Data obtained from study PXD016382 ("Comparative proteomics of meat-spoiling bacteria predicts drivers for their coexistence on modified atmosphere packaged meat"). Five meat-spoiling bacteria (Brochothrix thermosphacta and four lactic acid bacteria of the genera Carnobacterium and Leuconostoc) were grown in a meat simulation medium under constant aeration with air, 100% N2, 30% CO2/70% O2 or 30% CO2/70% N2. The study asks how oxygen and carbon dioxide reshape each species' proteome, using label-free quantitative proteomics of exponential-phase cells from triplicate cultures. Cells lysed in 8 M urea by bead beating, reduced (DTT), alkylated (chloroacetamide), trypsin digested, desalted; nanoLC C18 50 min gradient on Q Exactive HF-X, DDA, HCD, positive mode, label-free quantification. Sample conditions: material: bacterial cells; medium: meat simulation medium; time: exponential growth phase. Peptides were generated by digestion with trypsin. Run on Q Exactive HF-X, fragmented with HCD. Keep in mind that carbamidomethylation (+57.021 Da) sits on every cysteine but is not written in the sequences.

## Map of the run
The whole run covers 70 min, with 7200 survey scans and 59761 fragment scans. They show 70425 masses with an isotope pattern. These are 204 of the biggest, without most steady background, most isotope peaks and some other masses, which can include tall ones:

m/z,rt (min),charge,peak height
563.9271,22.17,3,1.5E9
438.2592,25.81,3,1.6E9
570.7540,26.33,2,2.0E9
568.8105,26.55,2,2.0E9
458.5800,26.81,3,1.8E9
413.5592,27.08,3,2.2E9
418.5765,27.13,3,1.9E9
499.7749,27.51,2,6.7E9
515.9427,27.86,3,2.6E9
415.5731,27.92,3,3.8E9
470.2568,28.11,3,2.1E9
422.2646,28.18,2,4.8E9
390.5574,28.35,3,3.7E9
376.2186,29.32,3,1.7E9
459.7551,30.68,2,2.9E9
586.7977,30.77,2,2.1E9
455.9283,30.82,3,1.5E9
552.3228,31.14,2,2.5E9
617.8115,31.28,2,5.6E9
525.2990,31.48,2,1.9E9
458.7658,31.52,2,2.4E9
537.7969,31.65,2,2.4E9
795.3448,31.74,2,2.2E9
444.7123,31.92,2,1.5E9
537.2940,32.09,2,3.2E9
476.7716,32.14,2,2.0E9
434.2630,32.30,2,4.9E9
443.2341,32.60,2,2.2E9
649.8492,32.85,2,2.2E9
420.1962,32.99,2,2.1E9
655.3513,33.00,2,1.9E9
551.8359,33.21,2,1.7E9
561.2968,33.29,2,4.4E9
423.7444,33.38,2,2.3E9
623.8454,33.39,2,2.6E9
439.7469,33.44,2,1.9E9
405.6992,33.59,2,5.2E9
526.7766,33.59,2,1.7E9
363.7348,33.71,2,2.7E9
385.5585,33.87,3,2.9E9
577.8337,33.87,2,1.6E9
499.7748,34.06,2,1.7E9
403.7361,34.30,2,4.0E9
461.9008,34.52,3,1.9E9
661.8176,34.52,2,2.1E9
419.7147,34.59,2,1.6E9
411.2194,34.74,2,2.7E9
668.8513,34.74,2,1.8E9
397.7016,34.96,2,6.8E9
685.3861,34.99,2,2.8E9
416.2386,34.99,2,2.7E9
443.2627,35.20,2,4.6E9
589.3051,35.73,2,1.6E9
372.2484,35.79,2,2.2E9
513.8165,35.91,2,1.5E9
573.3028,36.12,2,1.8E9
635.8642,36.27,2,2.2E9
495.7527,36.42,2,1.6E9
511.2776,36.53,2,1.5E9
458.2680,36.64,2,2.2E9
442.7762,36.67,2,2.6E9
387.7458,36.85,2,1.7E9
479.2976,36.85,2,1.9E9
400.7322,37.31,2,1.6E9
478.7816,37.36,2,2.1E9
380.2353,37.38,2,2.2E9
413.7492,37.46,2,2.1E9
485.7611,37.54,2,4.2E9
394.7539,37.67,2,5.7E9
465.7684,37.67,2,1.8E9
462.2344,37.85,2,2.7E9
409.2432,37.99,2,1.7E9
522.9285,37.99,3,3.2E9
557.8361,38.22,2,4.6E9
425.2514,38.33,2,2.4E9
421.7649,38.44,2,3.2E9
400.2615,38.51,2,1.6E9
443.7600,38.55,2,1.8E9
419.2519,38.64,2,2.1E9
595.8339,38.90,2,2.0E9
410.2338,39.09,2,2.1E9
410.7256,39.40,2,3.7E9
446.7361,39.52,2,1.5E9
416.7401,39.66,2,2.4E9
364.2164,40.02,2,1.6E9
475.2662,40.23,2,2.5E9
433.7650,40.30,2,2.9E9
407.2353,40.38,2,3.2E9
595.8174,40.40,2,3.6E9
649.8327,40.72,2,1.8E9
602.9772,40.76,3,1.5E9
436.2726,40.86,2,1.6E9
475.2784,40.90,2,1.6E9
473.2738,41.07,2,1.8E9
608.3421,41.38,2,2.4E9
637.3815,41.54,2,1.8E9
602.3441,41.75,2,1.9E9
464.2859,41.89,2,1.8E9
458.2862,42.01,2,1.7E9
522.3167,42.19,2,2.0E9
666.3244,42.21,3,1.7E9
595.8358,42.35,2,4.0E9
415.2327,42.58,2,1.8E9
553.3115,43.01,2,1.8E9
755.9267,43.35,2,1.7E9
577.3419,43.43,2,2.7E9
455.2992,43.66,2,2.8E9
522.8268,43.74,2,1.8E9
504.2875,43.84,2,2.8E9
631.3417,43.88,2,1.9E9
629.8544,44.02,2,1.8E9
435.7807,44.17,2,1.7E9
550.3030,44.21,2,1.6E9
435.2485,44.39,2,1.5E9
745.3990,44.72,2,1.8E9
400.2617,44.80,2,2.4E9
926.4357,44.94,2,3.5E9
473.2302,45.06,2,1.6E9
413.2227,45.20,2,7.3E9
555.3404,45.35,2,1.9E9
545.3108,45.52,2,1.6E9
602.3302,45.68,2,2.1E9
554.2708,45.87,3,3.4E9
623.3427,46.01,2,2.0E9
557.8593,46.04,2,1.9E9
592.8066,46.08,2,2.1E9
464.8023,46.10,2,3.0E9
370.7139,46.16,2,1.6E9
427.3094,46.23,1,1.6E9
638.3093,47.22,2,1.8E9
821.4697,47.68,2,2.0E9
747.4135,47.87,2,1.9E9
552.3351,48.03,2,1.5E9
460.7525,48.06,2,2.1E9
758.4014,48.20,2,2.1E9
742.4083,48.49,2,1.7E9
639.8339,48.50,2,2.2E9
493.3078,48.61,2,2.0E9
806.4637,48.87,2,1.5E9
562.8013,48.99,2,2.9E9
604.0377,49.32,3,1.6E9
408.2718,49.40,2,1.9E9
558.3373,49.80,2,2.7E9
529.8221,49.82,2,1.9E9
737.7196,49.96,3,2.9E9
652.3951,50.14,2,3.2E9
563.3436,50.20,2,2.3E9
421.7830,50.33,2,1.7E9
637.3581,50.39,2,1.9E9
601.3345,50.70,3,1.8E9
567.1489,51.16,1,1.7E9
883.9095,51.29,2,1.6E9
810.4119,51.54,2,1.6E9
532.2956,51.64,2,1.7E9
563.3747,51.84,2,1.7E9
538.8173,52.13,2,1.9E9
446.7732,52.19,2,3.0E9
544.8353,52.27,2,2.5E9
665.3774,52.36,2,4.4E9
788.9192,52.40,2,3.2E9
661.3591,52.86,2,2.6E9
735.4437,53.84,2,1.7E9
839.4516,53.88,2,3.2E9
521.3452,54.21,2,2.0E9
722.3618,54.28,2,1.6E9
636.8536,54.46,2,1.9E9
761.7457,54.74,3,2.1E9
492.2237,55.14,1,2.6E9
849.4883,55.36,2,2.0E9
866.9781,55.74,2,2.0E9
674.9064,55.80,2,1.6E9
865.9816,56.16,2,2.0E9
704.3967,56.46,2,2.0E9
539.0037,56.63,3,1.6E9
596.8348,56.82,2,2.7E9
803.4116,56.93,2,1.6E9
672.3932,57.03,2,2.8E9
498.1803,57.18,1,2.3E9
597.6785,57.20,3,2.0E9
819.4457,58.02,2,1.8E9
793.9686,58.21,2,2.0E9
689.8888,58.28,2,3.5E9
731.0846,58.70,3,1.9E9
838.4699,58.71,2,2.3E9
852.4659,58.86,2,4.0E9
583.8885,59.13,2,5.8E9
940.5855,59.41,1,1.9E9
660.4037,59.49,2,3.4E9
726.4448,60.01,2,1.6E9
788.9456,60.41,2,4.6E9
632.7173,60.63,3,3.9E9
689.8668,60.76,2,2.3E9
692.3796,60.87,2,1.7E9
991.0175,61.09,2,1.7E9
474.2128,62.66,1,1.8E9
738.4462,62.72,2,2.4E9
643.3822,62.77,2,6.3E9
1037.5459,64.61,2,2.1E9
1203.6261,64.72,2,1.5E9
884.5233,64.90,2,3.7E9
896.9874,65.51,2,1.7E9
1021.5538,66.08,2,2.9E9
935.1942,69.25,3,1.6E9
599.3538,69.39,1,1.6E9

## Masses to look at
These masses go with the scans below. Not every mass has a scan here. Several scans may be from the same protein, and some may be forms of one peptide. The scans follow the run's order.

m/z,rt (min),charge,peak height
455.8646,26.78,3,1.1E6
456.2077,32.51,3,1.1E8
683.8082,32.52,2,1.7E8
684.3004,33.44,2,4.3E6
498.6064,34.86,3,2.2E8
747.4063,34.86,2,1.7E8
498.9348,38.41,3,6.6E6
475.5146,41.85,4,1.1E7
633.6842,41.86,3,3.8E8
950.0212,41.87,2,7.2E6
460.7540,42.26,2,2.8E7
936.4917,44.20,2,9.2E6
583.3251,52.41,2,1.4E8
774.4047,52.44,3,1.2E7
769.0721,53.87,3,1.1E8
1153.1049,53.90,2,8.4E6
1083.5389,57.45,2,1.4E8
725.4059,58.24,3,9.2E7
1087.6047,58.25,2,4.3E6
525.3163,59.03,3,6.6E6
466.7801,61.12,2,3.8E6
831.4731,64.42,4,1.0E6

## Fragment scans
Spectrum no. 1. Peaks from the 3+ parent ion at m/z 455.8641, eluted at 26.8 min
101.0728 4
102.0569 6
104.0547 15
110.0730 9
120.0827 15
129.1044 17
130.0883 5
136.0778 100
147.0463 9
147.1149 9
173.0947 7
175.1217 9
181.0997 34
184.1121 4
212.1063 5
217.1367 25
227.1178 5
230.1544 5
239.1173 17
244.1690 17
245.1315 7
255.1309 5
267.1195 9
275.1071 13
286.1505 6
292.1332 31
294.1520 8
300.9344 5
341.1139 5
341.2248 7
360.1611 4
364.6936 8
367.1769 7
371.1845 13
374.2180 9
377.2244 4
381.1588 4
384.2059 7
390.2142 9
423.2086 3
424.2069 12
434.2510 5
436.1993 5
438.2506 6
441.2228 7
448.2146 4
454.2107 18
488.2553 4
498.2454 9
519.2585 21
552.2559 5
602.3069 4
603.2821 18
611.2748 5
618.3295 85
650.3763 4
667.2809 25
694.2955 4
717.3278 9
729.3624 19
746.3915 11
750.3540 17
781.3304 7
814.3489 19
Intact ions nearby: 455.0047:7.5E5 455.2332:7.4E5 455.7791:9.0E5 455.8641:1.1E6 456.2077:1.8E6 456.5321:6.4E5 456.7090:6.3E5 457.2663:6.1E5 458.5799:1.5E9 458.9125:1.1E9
Annotated peaks: 147.1149 y1 | 294.1520 y2 | 441.2228 y3 | 498.2454 y4 | 781.3304 y7 | 239.1173 b2 | 367.1769 b3 | 454.2107 b4 | 129.1044 y1-H2O | 130.0883 y1-NH3 | 230.1544 y2-CH4SO | 377.2244 y3-CH4SO | 423.2086 y3-H2O | 552.2559 y5-NH3 | 717.3278 y7-CH4SO | 436.1993 b4-H2O | 101.0728 immonium Q | 104.0547 immonium M | 110.0730 immonium H | 120.0827 immonium F
Peptide matches:
1. THQSMDN[Ammonia-loss]AGFM[Oxidation]K, 60%

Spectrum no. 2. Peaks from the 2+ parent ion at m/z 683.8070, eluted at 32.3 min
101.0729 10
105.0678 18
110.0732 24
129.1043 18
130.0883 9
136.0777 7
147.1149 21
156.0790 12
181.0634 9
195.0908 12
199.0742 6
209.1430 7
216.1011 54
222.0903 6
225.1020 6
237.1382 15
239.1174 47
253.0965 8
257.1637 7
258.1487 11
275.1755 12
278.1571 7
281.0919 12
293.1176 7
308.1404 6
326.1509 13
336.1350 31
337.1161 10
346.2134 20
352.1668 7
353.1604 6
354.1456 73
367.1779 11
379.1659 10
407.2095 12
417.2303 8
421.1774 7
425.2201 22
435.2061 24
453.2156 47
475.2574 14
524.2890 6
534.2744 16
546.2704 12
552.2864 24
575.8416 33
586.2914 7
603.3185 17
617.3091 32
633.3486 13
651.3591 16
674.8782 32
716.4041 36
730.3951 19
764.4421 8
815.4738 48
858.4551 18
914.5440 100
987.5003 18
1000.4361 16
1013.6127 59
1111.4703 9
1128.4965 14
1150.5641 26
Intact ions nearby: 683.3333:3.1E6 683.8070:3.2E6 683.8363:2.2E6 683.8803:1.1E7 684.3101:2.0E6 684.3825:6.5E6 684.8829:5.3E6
Annotated peaks: 147.1149 y1 | 278.1571 y2 | 1000.4361 y9 | 1128.4965 y10 | 239.1174 b2 | 367.1779 b3 | 129.1043 y1-H2O | 130.0883 y1-NH3 | 1111.4703 y10-NH3 | 101.0729 immonium Q | 110.0732 immonium H
Peptide matches:
1. THQSMDNAGFMK, 90%

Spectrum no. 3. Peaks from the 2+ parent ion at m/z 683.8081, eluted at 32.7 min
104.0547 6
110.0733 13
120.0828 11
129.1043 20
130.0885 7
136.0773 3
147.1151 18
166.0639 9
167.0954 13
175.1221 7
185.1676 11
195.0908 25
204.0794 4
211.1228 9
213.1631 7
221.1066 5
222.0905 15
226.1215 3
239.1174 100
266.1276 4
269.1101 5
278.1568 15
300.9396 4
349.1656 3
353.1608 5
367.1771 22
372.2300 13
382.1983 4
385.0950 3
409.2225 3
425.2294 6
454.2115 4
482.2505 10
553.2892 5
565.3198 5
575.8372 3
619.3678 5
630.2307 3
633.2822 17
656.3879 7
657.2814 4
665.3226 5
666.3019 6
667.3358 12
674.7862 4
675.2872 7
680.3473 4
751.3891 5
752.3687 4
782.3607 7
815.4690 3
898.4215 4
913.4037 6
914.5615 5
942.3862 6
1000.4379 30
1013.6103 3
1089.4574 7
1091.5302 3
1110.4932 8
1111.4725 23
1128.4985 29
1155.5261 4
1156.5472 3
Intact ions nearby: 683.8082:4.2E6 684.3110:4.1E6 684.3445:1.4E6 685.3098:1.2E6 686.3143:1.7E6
Same precursor as scan 2 and at about the same time. Recurring here: scan 2's b2, b3, y1, y2, y9 and y10.
Annotated peaks: 147.1151 y1 | 278.1568 y2 | 425.2294 y3 | 482.2505 y4 | 553.2892 y5 | 667.3358 y6 | 782.3607 y7 | 913.4037 y8 | 1000.4379 y9 | 1128.4985 y10 | 633.2822 y11++ | 239.1174 b2 | 367.1771 b3 | 454.2115 b4 | 942.3862 b9 | 1089.4574 b10 | 129.1043 y1-H2O | 130.0885 y1-NH3 | 1110.4932 y10-H2O | 1111.4725 y10-NH3 | 221.1066 b2-H2O | 349.1656 b3-H2O | 211.1228 a2 | 266.1276 internal HQ | 353.1608 internal HQS | 104.0547 immonium M | 110.0733 immonium H | 120.0828 immonium F
Peptide matches:
1. THQSMDNAGFMK, 99%

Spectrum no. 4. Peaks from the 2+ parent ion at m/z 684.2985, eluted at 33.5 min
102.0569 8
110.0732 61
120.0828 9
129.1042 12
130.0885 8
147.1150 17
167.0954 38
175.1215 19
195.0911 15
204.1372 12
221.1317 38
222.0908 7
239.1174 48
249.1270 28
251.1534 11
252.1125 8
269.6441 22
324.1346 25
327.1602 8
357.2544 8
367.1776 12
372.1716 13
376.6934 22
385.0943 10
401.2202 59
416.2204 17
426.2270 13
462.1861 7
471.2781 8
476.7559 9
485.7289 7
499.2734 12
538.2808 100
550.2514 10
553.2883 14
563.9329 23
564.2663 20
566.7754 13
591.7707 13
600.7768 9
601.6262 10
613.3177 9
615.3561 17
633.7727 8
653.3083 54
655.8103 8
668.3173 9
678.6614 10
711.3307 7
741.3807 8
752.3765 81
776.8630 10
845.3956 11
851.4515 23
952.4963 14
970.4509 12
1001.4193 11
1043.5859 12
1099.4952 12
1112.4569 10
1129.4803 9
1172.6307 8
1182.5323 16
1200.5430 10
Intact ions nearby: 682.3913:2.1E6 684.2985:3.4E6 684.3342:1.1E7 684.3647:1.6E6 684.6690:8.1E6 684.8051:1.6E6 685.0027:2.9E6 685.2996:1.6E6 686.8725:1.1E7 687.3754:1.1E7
Compared with scan 3, the neutral mass is about 0.98 Da heavier. Shared peaks include scan 3's b2, b3, y1 and y5. Moved by the same mass, divided by the ion's charge: scan 3's y6 to 668.3173, y9 to 1001.4193, y10 to 1129.4803, y11++ to 633.7727.
Annotated peaks: 147.1150 y1 | 553.2883 y5 | 668.3173 y6 | 1001.4193 y9 | 1129.4803 y10 | 633.7727 y11++ | 239.1174 b2 | 367.1776 b3 | 129.1042 y1-H2O | 130.0885 y1-NH3 | 1112.4569 y10-NH3 | 110.0732 immonium H | 120.0828 immonium F
Peptide matches:
1. THQSMDN[Deamidated]AGFMK, 98%

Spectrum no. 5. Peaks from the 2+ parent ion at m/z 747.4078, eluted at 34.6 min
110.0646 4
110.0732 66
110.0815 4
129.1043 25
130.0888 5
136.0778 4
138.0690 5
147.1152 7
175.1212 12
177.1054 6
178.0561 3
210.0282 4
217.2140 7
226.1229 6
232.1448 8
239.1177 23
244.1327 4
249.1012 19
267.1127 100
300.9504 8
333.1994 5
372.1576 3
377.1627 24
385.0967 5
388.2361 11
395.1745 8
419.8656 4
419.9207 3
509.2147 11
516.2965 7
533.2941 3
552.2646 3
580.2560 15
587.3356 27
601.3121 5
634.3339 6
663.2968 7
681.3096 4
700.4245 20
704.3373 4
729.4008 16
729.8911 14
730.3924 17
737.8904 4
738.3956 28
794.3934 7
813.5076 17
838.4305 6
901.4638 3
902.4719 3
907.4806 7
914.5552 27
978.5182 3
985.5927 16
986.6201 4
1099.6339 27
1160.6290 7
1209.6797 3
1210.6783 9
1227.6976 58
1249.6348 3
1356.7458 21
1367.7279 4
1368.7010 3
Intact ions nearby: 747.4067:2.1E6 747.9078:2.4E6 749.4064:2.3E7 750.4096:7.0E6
Annotated peaks: 175.1212 y1 | 232.1448 y2 | 388.2361 y4 | 516.2965 y5 | 587.3356 y6 | 700.4245 y7 | 813.5076 y8 | 914.5552 y9 | 985.5927 y10 | 1099.6339 y11 | 1227.6976 y12 | 1356.7458 y13 | 267.1127 b2 | 395.1745 b3 | 509.2147 b4 | 580.2560 b5 | 681.3096 b6 | 794.3934 b7 | 907.4806 b8 | 978.5182 b9 | 1209.6797 y12-H2O | 1210.6783 y12-NH3 | 249.1012 b2-H2O | 377.1627 b3-H2O | 663.2968 b6-H2O | 239.1177 a2 | 552.2646 a5 | 738.3956 precursor-H2O++ | 372.1576 internal EQN | 110.0732 immonium H
Peptide matches:
1. HEQNATLIAQGVGR, 99%

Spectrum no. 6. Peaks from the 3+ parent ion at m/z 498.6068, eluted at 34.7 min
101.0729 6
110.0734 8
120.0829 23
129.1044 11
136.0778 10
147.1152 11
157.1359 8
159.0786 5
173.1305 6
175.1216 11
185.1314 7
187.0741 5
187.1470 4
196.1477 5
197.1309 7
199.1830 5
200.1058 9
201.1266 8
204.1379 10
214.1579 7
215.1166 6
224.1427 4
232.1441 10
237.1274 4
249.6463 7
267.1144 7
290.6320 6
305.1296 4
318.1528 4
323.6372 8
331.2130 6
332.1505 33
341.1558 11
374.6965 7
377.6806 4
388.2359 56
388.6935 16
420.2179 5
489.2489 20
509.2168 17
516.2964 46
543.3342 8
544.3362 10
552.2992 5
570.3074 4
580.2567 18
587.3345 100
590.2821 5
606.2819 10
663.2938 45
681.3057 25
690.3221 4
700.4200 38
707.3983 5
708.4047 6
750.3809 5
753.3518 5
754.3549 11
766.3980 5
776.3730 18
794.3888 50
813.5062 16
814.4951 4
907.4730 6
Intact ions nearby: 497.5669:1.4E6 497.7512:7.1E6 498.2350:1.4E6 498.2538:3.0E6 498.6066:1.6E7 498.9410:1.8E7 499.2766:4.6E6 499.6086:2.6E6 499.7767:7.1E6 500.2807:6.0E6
The same neutral mass as scan 5, in a different charge state and at about the same time. The peaks in common include scan 5's b8, y1, y2, y4, y5, y6, y7 and y8.
Annotated peaks: 175.1216 y1 | 232.1441 y2 | 331.2130 y3 | 388.2359 y4 | 516.2964 y5 | 587.3345 y6 | 700.4200 y7 | 813.5062 y8 | 267.1144 b2 | 509.2168 b4 | 580.2567 b5 | 290.6320 b5++ | 681.3057 b6 | 341.1558 b6++ | 794.3888 b7 | 907.4730 b8 | 215.1166 y2-NH3 | 570.3074 y6-NH3 | 663.2938 b6-H2O | 332.1505 b6-H2O++ | 776.3730 b7-H2O | 388.6935 b7-H2O++ | 766.3980 a7 | 157.1359 internal IA-CO | 185.1314 internal IA | 200.1058 internal AQ | 101.0729 immonium Q | 110.0734 immonium H
Peptide matches:
1. HEQNATLIAQGVGR, 99%

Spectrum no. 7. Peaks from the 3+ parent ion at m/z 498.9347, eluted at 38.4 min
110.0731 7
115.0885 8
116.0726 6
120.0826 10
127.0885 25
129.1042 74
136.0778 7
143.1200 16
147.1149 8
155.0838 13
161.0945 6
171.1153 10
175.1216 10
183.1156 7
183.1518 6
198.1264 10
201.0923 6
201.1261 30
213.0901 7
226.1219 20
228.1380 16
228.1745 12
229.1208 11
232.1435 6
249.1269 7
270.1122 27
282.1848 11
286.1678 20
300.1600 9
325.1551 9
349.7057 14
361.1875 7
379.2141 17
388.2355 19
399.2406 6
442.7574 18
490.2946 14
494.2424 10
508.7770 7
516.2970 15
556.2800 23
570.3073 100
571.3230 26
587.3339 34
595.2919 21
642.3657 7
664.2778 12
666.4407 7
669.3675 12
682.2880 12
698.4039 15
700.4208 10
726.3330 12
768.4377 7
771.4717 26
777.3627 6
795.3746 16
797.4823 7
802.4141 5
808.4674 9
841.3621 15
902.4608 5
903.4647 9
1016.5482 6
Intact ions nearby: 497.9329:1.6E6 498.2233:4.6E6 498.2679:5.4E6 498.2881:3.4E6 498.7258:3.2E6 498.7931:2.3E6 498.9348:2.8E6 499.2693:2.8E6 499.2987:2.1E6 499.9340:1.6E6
Against scan 5, this peptide measures about 0.98 Da heavier. Recurring here: scan 5's y1, y2, y4, y5, y6 and y7. Shifted by that mass: scan 5's b6 to 682.2880, b7 to 795.3746.
Annotated peaks: 175.1216 y1 | 232.1435 y2 | 388.2355 y4 | 516.2970 y5 | 587.3339 y6 | 700.4208 y7 | 682.2880 b6 | 795.3746 b7 | 570.3073 y6-NH3 | 664.2778 b6-H2O | 777.3627 b7-H2O | 110.0731 immonium H
Peptide matches:
1. HEQN[Deamidated]ATLIAQGVGR, 80%
2. HEQ[Deamidated]NATLIAQGVGR, 15%

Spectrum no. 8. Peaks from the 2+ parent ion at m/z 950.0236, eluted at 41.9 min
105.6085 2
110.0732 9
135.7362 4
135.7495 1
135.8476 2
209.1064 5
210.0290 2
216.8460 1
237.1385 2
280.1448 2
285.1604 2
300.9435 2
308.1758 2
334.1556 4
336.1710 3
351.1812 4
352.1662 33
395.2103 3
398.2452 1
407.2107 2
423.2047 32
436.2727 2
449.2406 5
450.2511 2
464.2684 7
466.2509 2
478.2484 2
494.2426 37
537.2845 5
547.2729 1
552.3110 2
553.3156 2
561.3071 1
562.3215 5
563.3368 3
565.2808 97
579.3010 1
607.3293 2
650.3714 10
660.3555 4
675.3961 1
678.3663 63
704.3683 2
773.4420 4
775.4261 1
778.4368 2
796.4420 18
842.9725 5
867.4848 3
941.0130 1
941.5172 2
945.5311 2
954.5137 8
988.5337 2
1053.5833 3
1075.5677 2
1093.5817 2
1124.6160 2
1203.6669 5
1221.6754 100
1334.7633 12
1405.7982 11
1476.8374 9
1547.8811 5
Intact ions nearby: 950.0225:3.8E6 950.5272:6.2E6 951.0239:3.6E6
Annotated peaks: 449.2406 y5 | 562.3215 y6 | 796.4420 y8 | 867.4848 y9 | 954.5137 y10 | 1053.5833 y11 | 1124.6160 y12 | 1221.6754 y13 | 1334.7633 y14 | 1405.7982 y15 | 1476.8374 y16 | 1547.8811 y17 | 842.9725 y18++ | 352.1662 b3 | 423.2047 b4 | 494.2426 b5 | 565.2808 b6 | 678.3663 b7 | 775.4261 b8 | 945.5311 b10 | 778.4368 y8-H2O | 1203.6669 y13-H2O | 334.1556 b3-H2O | 547.2729 b6-H2O | 660.3555 b7-H2O | 395.2103 a4 | 466.2509 a5 | 537.2845 a6 | 650.3714 a7 | 941.0130 precursor-H2O++ | 209.1064 internal HA | 237.1385 internal VH | 280.1448 internal HAA | 308.1758 internal VHA | 351.1812 internal HAAA | 110.0732 immonium H | 941.5172 precursor-H2O++ iso1
Peptide matches:
1. DVHAAAIPAVSAPHLGSASK, 99%

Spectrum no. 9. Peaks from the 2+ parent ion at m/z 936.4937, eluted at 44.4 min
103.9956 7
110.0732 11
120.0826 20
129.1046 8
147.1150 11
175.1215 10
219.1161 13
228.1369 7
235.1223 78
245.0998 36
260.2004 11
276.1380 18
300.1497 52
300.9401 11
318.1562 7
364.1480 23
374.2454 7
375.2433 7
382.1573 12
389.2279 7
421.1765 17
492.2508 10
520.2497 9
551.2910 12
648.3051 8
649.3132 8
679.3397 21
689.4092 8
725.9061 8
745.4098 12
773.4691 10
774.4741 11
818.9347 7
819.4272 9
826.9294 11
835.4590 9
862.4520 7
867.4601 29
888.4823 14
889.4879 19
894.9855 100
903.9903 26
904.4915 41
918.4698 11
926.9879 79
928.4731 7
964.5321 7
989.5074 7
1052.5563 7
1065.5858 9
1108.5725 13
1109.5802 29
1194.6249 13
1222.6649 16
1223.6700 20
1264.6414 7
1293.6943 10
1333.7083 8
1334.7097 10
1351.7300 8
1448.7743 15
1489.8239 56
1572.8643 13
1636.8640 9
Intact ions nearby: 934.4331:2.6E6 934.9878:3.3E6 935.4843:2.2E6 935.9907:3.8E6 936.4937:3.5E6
Annotated peaks: 175.1215 y1 | 375.2433 y3 | 689.4092 y7 | 964.5321 y9 | 1065.5858 y10 | 1194.6249 y11 | 1293.6943 y12 | 1489.8239 y14 | 745.4098 y14++ | 1636.8640 y15 | 818.9347 y15++ | 867.4601 y16++ | 235.1223 b2 | 382.1573 b3 | 1572.8643 y15-CH4SO | 835.4590 y16-CH4SO++ | 364.1480 b3-H2O | 903.9903 precursor-CH4SO++ | 926.9879 precursor-H2O++ | 110.0732 immonium H | 120.0826 immonium F | 904.4915 precursor-CH4SO++ iso1
Peptide matches:
1. HPM[Oxidation]PVVETFQGSGIISR via the M+1 peak, 99%

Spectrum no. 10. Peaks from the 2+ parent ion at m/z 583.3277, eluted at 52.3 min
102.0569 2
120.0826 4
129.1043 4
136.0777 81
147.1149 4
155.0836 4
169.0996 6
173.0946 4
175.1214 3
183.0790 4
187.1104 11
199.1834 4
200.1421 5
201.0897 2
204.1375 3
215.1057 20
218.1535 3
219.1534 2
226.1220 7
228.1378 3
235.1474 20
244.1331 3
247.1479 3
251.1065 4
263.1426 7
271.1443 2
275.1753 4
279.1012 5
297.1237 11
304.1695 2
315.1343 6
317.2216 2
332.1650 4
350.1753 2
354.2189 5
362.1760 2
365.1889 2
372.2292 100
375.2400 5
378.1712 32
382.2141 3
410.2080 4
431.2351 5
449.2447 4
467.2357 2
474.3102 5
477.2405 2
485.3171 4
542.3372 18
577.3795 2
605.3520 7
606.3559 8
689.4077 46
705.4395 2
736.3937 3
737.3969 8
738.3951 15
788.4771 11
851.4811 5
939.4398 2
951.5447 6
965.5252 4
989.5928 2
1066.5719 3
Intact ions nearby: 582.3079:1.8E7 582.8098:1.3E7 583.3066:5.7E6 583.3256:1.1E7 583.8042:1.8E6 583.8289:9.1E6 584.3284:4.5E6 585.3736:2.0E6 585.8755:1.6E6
Annotated peaks: 147.1149 y1 | 218.1535 y2 | 275.1753 y3 | 372.2292 y4 | 485.3171 y5 | 542.3372 y6 | 689.4077 y7 | 788.4771 y8 | 951.5447 y9 | 1066.5719 y10 | 215.1057 b2 | 378.1712 b3 | 477.2405 b4 | 129.1043 y1-H2O | 200.1421 y2-H2O | 354.2189 y4-H2O | 187.1104 a2 | 350.1753 a3 | 449.2447 a4 | 155.0836 internal PG | 219.1534 internal VF-CO | 226.1220 internal PGA | 235.1474 internal YV-CO | 247.1479 internal VF | 251.1065 internal DY-CO | 263.1426 internal YV | 279.1012 internal DY | 304.1695 internal VFG | 467.2357 internal YVFG | 120.0826 immonium F | 136.0777 immonium Y
Peptide matches:
1. VDYVFGIPGAK, 99%
Likely interfering peptide: EANLMMVSLR/2 at m/z 582.31, with 175.1214 y1 | 201.0897 b2 | 315.1343 b3 | 375.2400 y3 | 474.3102 y4 | 605.3520 y5 | 736.3937 y6

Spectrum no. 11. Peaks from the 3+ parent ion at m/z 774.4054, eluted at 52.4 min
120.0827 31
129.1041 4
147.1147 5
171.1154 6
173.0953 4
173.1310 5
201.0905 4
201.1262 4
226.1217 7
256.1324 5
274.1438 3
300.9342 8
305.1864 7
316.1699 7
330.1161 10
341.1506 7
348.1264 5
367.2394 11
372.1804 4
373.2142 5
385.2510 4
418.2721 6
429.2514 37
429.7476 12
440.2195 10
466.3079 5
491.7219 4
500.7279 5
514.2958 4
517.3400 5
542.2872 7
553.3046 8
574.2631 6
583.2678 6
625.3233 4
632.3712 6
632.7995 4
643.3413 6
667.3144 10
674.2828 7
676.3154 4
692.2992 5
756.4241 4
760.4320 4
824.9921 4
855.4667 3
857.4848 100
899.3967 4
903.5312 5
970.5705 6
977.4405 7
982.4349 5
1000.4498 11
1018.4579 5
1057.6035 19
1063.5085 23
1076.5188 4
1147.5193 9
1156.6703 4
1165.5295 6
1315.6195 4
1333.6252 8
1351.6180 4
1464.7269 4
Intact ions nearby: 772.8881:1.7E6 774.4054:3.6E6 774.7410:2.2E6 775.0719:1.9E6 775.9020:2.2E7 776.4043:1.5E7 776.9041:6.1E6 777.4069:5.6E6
Annotated peaks: 147.1147 y1 | 305.1864 y3 | 418.2721 y4 | 517.3400 y5 | 632.3712 y6 | 760.4320 y7 | 857.4848 y8 | 429.2514 y8++ | 970.5705 y9 | 1057.6035 y10 | 1156.6703 y11 | 201.0905 b2 | 348.1264 b3 | 692.2992 b6 | 1018.4579 b10 | 1165.5295 b11 | 583.2678 b11++ | 632.7995 b12++ | 1351.6180 b13 | 676.3154 b13++ | 1464.7269 b14 | 129.1041 y1-H2O | 201.1262 y2-NH3 | 330.1161 b3-H2O | 674.2828 b6-H2O | 899.3967 b9-H2O | 1000.4498 b10-H2O | 500.7279 b10-H2O++ | 1147.5193 b11-H2O | 574.2631 b11-H2O++ | 1333.6252 b13-H2O | 667.3144 b13-H2O++ | 173.0953 a2 | 226.1217 internal PQ | 341.1506 internal PQD | 440.2195 internal PQDV | 553.3046 internal PQDVI | 120.0827 immonium F
Peptide matches:
1. EAM[Oxidation]MGRPGATFVSIPQDVISAK, 98%

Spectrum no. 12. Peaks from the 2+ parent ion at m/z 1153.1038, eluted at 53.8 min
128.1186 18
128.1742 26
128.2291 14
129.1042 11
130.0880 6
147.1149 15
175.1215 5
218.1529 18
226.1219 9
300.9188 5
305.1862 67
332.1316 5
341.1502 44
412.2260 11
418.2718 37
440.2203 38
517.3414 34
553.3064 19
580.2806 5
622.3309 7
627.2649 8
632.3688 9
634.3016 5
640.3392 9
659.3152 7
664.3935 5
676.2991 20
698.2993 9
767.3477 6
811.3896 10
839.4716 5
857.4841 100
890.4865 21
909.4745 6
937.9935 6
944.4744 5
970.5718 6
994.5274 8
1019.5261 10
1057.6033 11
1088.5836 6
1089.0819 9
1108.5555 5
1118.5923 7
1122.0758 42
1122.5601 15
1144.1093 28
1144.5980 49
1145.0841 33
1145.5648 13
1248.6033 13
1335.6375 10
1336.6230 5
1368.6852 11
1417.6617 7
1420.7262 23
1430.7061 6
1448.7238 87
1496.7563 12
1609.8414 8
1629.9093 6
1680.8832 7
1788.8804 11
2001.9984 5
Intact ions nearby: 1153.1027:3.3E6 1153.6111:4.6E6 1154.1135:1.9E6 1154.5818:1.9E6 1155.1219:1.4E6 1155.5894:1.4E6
Compared with scan 11, the neutral mass is about 16.00 Da lighter. The peaks in common include that scan's y1, y3, y4, y5, y6, y8, y9 and y10. Shifted by that mass: scan 11's b3 to 332.1316, b6 to 676.2991, b13 to 1335.6375, b14 to 1448.7238.
Annotated peaks: 147.1149 y1 | 218.1529 y2 | 305.1862 y3 | 418.2718 y4 | 517.3414 y5 | 632.3688 y6 | 857.4841 y8 | 970.5718 y9 | 1057.6033 y10 | 1629.9093 y16 | 1088.5836 y21++ | 332.1316 b3 | 676.2991 b6 | 1248.6033 b12 | 1335.6375 b13 | 1448.7238 b14 | 1788.8804 b17 | 944.4744 b18++ | 129.1042 y1-H2O | 130.0880 y1-NH3 | 839.4716 y8-H2O | 659.3152 b13-H2O++ | 1430.7061 b14-H2O | 1420.7262 a14 | 1144.5980 precursor-NH3++ | 226.1219 internal PQ | 341.1502 internal PQD | 440.2203 internal PQDV | 553.3064 internal PQDVI | 640.3392 internal PQDVIS | 1089.0819 y21++ iso1
Peptide matches:
1. EAMMGRPGATFVSIPQDVISAK, 99%

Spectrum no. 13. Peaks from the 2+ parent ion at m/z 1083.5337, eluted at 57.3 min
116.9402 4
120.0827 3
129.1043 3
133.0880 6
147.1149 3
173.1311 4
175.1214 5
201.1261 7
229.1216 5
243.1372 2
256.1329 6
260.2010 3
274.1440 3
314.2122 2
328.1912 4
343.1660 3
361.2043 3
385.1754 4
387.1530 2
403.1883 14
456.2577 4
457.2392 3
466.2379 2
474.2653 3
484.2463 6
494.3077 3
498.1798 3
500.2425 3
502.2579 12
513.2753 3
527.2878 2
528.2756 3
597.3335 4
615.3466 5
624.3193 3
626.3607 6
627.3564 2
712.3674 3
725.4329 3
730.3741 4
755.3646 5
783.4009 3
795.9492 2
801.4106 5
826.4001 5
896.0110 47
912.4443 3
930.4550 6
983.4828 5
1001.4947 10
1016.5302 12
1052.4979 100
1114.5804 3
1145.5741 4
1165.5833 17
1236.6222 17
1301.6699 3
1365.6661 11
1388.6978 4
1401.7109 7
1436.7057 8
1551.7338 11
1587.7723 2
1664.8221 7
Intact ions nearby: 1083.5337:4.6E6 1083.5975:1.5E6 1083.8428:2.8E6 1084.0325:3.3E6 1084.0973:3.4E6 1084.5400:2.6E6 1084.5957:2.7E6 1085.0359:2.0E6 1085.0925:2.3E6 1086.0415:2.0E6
Annotated peaks: 175.1214 y1 | 624.3193 y5 | 755.3646 y6 | 826.4001 y7 | 1052.4979 y9 | 1165.5833 y10 | 1236.6222 y11 | 1365.6661 y12 | 1436.7057 y13 | 1551.7338 y14 | 1664.8221 y15 | 274.1440 b3 | 403.1883 b4 | 502.2579 b5 | 615.3466 b6 | 730.3741 b7 | 801.4106 b8 | 930.4550 b9 | 1001.4947 b10 | 1114.5804 b11 | 256.1329 b3-H2O | 385.1754 b4-H2O | 484.2463 b5-H2O | 597.3335 b6-H2O | 712.3674 b7-H2O | 783.4009 b8-H2O | 912.4443 b9-H2O | 983.4828 b10-H2O | 474.2653 a5 | 201.1261 internal VE-CO | 229.1216 internal VE | 328.1912 internal VEV | 457.2392 internal EVLD
Peptide matches:
1. SSVEVLDAEAIPEAMTNAYR, 90%

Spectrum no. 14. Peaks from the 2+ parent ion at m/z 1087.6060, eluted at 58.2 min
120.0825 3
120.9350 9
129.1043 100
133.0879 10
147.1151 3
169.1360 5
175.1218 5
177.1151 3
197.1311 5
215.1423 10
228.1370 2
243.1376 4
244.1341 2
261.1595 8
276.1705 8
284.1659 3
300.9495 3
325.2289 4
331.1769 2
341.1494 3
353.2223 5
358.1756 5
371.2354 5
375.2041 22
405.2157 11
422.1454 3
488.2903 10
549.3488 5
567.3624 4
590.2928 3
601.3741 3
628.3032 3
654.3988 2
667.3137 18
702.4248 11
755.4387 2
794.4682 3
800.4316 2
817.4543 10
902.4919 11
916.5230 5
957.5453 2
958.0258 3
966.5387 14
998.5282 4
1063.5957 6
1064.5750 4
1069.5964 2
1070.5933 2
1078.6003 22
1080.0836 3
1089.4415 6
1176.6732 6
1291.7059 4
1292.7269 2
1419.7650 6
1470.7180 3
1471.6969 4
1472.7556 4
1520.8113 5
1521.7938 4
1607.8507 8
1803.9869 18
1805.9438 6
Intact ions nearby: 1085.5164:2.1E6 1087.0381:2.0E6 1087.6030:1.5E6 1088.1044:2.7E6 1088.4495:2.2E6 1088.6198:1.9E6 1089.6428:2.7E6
Annotated peaks: 147.1151 y1 | 261.1595 y2 | 375.2041 y3 | 488.2903 y4 | 601.3741 y5 | 702.4248 y6 | 817.4543 y7 | 916.5230 y8 | 1063.5957 y9 | 1176.6732 y10 | 1291.7059 y11 | 1419.7650 y13 | 1520.8113 y14 | 1607.8507 y15 | 1803.9869 y17 | 902.4919 y17++ | 966.5387 y18++ | 243.1376 b2 | 371.2354 b3 | 567.3624 b5 | 755.4387 b7 | 998.5282 b10 | 129.1043 y1-H2O | 244.1341 y2-NH3 | 358.1756 y3-NH3 | 800.4316 y7-NH3 | 958.0258 y18-NH3++ | 353.2223 b3-H2O | 549.3488 b5-H2O | 215.1423 a2 | 1078.6003 precursor-H2O++ | 169.1360 internal PV-CO | 197.1311 internal PV | 228.1370 internal IN | 284.1659 internal PVS | 325.2289 internal KPV | 120.0825 immonium F
Peptide matches:
1. EIKPVSTGADLFVDTLINNK, 99%

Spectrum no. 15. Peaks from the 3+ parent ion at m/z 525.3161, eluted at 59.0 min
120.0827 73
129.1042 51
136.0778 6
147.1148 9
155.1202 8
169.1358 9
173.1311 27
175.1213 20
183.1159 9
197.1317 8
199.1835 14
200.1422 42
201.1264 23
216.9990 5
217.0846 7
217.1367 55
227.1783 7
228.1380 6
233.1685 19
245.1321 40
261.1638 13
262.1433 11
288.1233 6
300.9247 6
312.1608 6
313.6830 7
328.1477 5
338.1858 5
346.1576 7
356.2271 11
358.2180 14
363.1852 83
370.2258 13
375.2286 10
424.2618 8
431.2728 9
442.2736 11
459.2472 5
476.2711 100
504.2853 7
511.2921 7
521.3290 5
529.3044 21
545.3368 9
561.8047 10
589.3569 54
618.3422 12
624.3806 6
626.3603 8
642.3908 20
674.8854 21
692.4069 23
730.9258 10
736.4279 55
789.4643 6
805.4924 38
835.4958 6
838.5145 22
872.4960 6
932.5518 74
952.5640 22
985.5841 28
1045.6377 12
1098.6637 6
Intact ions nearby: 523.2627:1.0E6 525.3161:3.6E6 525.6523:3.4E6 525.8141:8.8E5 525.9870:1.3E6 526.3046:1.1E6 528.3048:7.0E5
Annotated peaks: 175.1213 y1 | 363.1852 y3 | 476.2711 y4 | 589.3569 y5 | 736.4279 y6 | 835.4958 y7 | 932.5518 y8 | 1045.6377 y9 | 730.9258 y13++ | 201.1264 b2 | 529.3044 b5 | 642.3908 b6 | 370.2258 b7++ | 838.5145 b8 | 985.5841 b9 | 1098.6637 b10 | 346.1576 y3-NH3 | 459.2472 y4-NH3 | 183.1159 b2-H2O | 312.1608 b3-H2O | 511.2921 b5-H2O | 624.3806 b6-H2O | 173.1311 a2 | 169.1358 internal PV-CO | 197.1317 internal PV | 199.1835 internal LL-CO | 200.1422 internal AK | 217.0846 internal SE | 227.1783 internal LL | 233.1685 internal FL-CO | 261.1638 internal FL | 288.1233 internal SEA | 431.2728 internal FLLG | 442.2736 internal EAKL | 120.0827 immonium F
Peptide matches:
1. LSEAKLPVFLLGMR, 99%

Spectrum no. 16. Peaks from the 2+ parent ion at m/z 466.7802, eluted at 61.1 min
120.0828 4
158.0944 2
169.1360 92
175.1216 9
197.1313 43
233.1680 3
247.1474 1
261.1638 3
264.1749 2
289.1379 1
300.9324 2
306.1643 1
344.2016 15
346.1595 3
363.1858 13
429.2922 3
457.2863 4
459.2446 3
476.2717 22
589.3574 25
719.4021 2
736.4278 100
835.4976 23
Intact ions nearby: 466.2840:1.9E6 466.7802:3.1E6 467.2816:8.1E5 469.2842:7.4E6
Against scan 15, the neutral mass is about 641.38 Da lighter. The peaks in common include scan 15's y1, y3, y4, y5, y6 and y7. Shifted by that mass: scan 15's b8 to 197.1313 (b2 here), b9 to 344.2016 (b3 here), b10 to 457.2863 (b4 here).
Annotated peaks: 175.1216 y1 | 306.1643 y2 | 363.1858 y3 | 476.2717 y4 | 589.3574 y5 | 736.4278 y6 | 835.4976 y7 | 197.1313 b2 | 344.2016 b3 | 457.2863 b4 | 158.0944 y1-NH3 | 289.1379 y2-NH3 | 346.1595 y3-NH3 | 459.2446 y4-NH3 | 719.4021 y6-NH3 | 169.1360 a2 | 429.2922 a4 | 233.1680 internal FL-CO | 247.1474 internal VF | 261.1638 internal FL | 120.0828 immonium F
Peptide matches:
1. PVFLLGMR, 99%

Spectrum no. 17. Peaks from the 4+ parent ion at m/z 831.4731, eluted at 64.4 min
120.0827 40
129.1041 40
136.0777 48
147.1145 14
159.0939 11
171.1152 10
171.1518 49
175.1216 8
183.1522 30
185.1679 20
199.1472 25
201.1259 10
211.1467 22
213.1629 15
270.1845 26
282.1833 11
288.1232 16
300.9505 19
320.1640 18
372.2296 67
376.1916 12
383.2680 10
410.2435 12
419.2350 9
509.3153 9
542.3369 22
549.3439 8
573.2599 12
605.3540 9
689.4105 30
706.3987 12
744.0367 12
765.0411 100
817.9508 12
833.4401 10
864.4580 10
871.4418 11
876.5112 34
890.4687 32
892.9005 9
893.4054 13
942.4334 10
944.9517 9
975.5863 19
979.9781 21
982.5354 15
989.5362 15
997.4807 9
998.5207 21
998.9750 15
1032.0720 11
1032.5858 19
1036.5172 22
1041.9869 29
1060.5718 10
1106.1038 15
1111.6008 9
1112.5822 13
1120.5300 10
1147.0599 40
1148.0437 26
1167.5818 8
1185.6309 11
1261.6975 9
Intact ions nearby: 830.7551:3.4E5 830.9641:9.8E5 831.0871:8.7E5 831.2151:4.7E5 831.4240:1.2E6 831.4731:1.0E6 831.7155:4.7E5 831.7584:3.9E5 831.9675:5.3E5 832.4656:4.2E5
Annotated peaks: 147.1145 y1 | 372.2296 y4 | 542.3369 y6 | 689.4105 y7 | 817.9508 y15++ | 982.5354 y18++ | 1032.0720 y19++ | 998.5207 b10 | 1111.6008 b11 | 1185.6309 b22++ | 129.1041 y1-H2O | 201.1259 y2-NH3 | 549.3439 b5-H2O | 376.1916 internal DLF | 120.0827 immonium F | 136.0777 immonium Y
Peptide matches:
1. EIKPVSTGADLFVDTLINNKVDYVFGIPGAK via the M+2 peak, 90%

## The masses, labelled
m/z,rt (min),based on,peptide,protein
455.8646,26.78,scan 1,THQSMDN[Ammonia-loss]AGFM[Oxidation]K (uncertain),"Acetolactate synthase AlsS (A0A1D2LI52), if the peptide is right"
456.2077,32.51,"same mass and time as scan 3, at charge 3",THQSMDNAGFMK,Acetolactate synthase AlsS (A0A1D2LI52)
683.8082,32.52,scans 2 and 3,THQSMDNAGFMK,Acetolactate synthase AlsS (A0A1D2LI52)
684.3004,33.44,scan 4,THQSMDN[Deamidated]AGFMK,Acetolactate synthase AlsS (A0A1D2LI52)
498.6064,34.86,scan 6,HEQNATLIAQGVGR,Acetolactate synthase AlsS (A0A1D2LI52)
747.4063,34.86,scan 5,HEQNATLIAQGVGR,Acetolactate synthase AlsS (A0A1D2LI52)
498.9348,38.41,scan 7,HEQN[Deamidated]ATLIAQGVGR (site uncertain),Acetolactate synthase AlsS (A0A1D2LI52)
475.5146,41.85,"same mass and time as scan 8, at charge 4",DVHAAAIPAVSAPHLGSASK,Acetolactate synthase AlsS (A0A1D2LI52)
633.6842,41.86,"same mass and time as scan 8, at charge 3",DVHAAAIPAVSAPHLGSASK,Acetolactate synthase AlsS (A0A1D2LI52)
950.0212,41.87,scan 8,DVHAAAIPAVSAPHLGSASK,Acetolactate synthase AlsS (A0A1D2LI52)
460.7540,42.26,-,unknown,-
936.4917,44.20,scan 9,HPM[Oxidation]PVVETFQGSGIISR via the M+1 peak,Acetolactate synthase AlsS (A0A1D2LI52)
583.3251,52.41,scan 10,VDYVFGIPGAK,Acetolactate synthase AlsS (A0A1D2LI52)
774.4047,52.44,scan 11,EAM[Oxidation]MGRPGATFVSIPQDVISAK,Acetolactate synthase AlsS (A0A1D2LI52)
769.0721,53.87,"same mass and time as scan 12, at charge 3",EAMMGRPGATFVSIPQDVISAK,Acetolactate synthase AlsS (A0A1D2LI52)
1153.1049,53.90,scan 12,EAMMGRPGATFVSIPQDVISAK,Acetolactate synthase AlsS (A0A1D2LI52)
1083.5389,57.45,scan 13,SSVEVLDAEAIPEAMTNAYR,Acetolactate synthase AlsS (A0A1D2LI52)
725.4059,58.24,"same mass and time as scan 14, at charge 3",EIKPVSTGADLFVDTLINNK,Acetolactate synthase AlsS (A0A1D2LI52)
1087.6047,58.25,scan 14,EIKPVSTGADLFVDTLINNK,Acetolactate synthase AlsS (A0A1D2LI52)
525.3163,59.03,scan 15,LSEAKLPVFLLGMR,Acetolactate synthase AlsS (A0A1D2LI52)
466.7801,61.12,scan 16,PVFLLGMR,Acetolactate synthase AlsS (A0A1D2LI52)
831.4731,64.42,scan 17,EIKPVSTGADLFVDTLINNKVDYVFGIPGAK via the M+2 peak,Acetolactate synthase AlsS (A0A1D2LI52)

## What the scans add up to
- Scans 2, 3, 4, 5, 6, 7, 8, 9, 10, 11, 12, 13, 14, 15, 16 and 17: 11 peptides of Acetolactate synthase AlsS (CNY62_11360, A0A1D2LI52). These scans cover residues 7-37, 57-70, 119-130, 135-196, 206-219 and 236-252 of its 562 residues. Scan 1 may belong here too.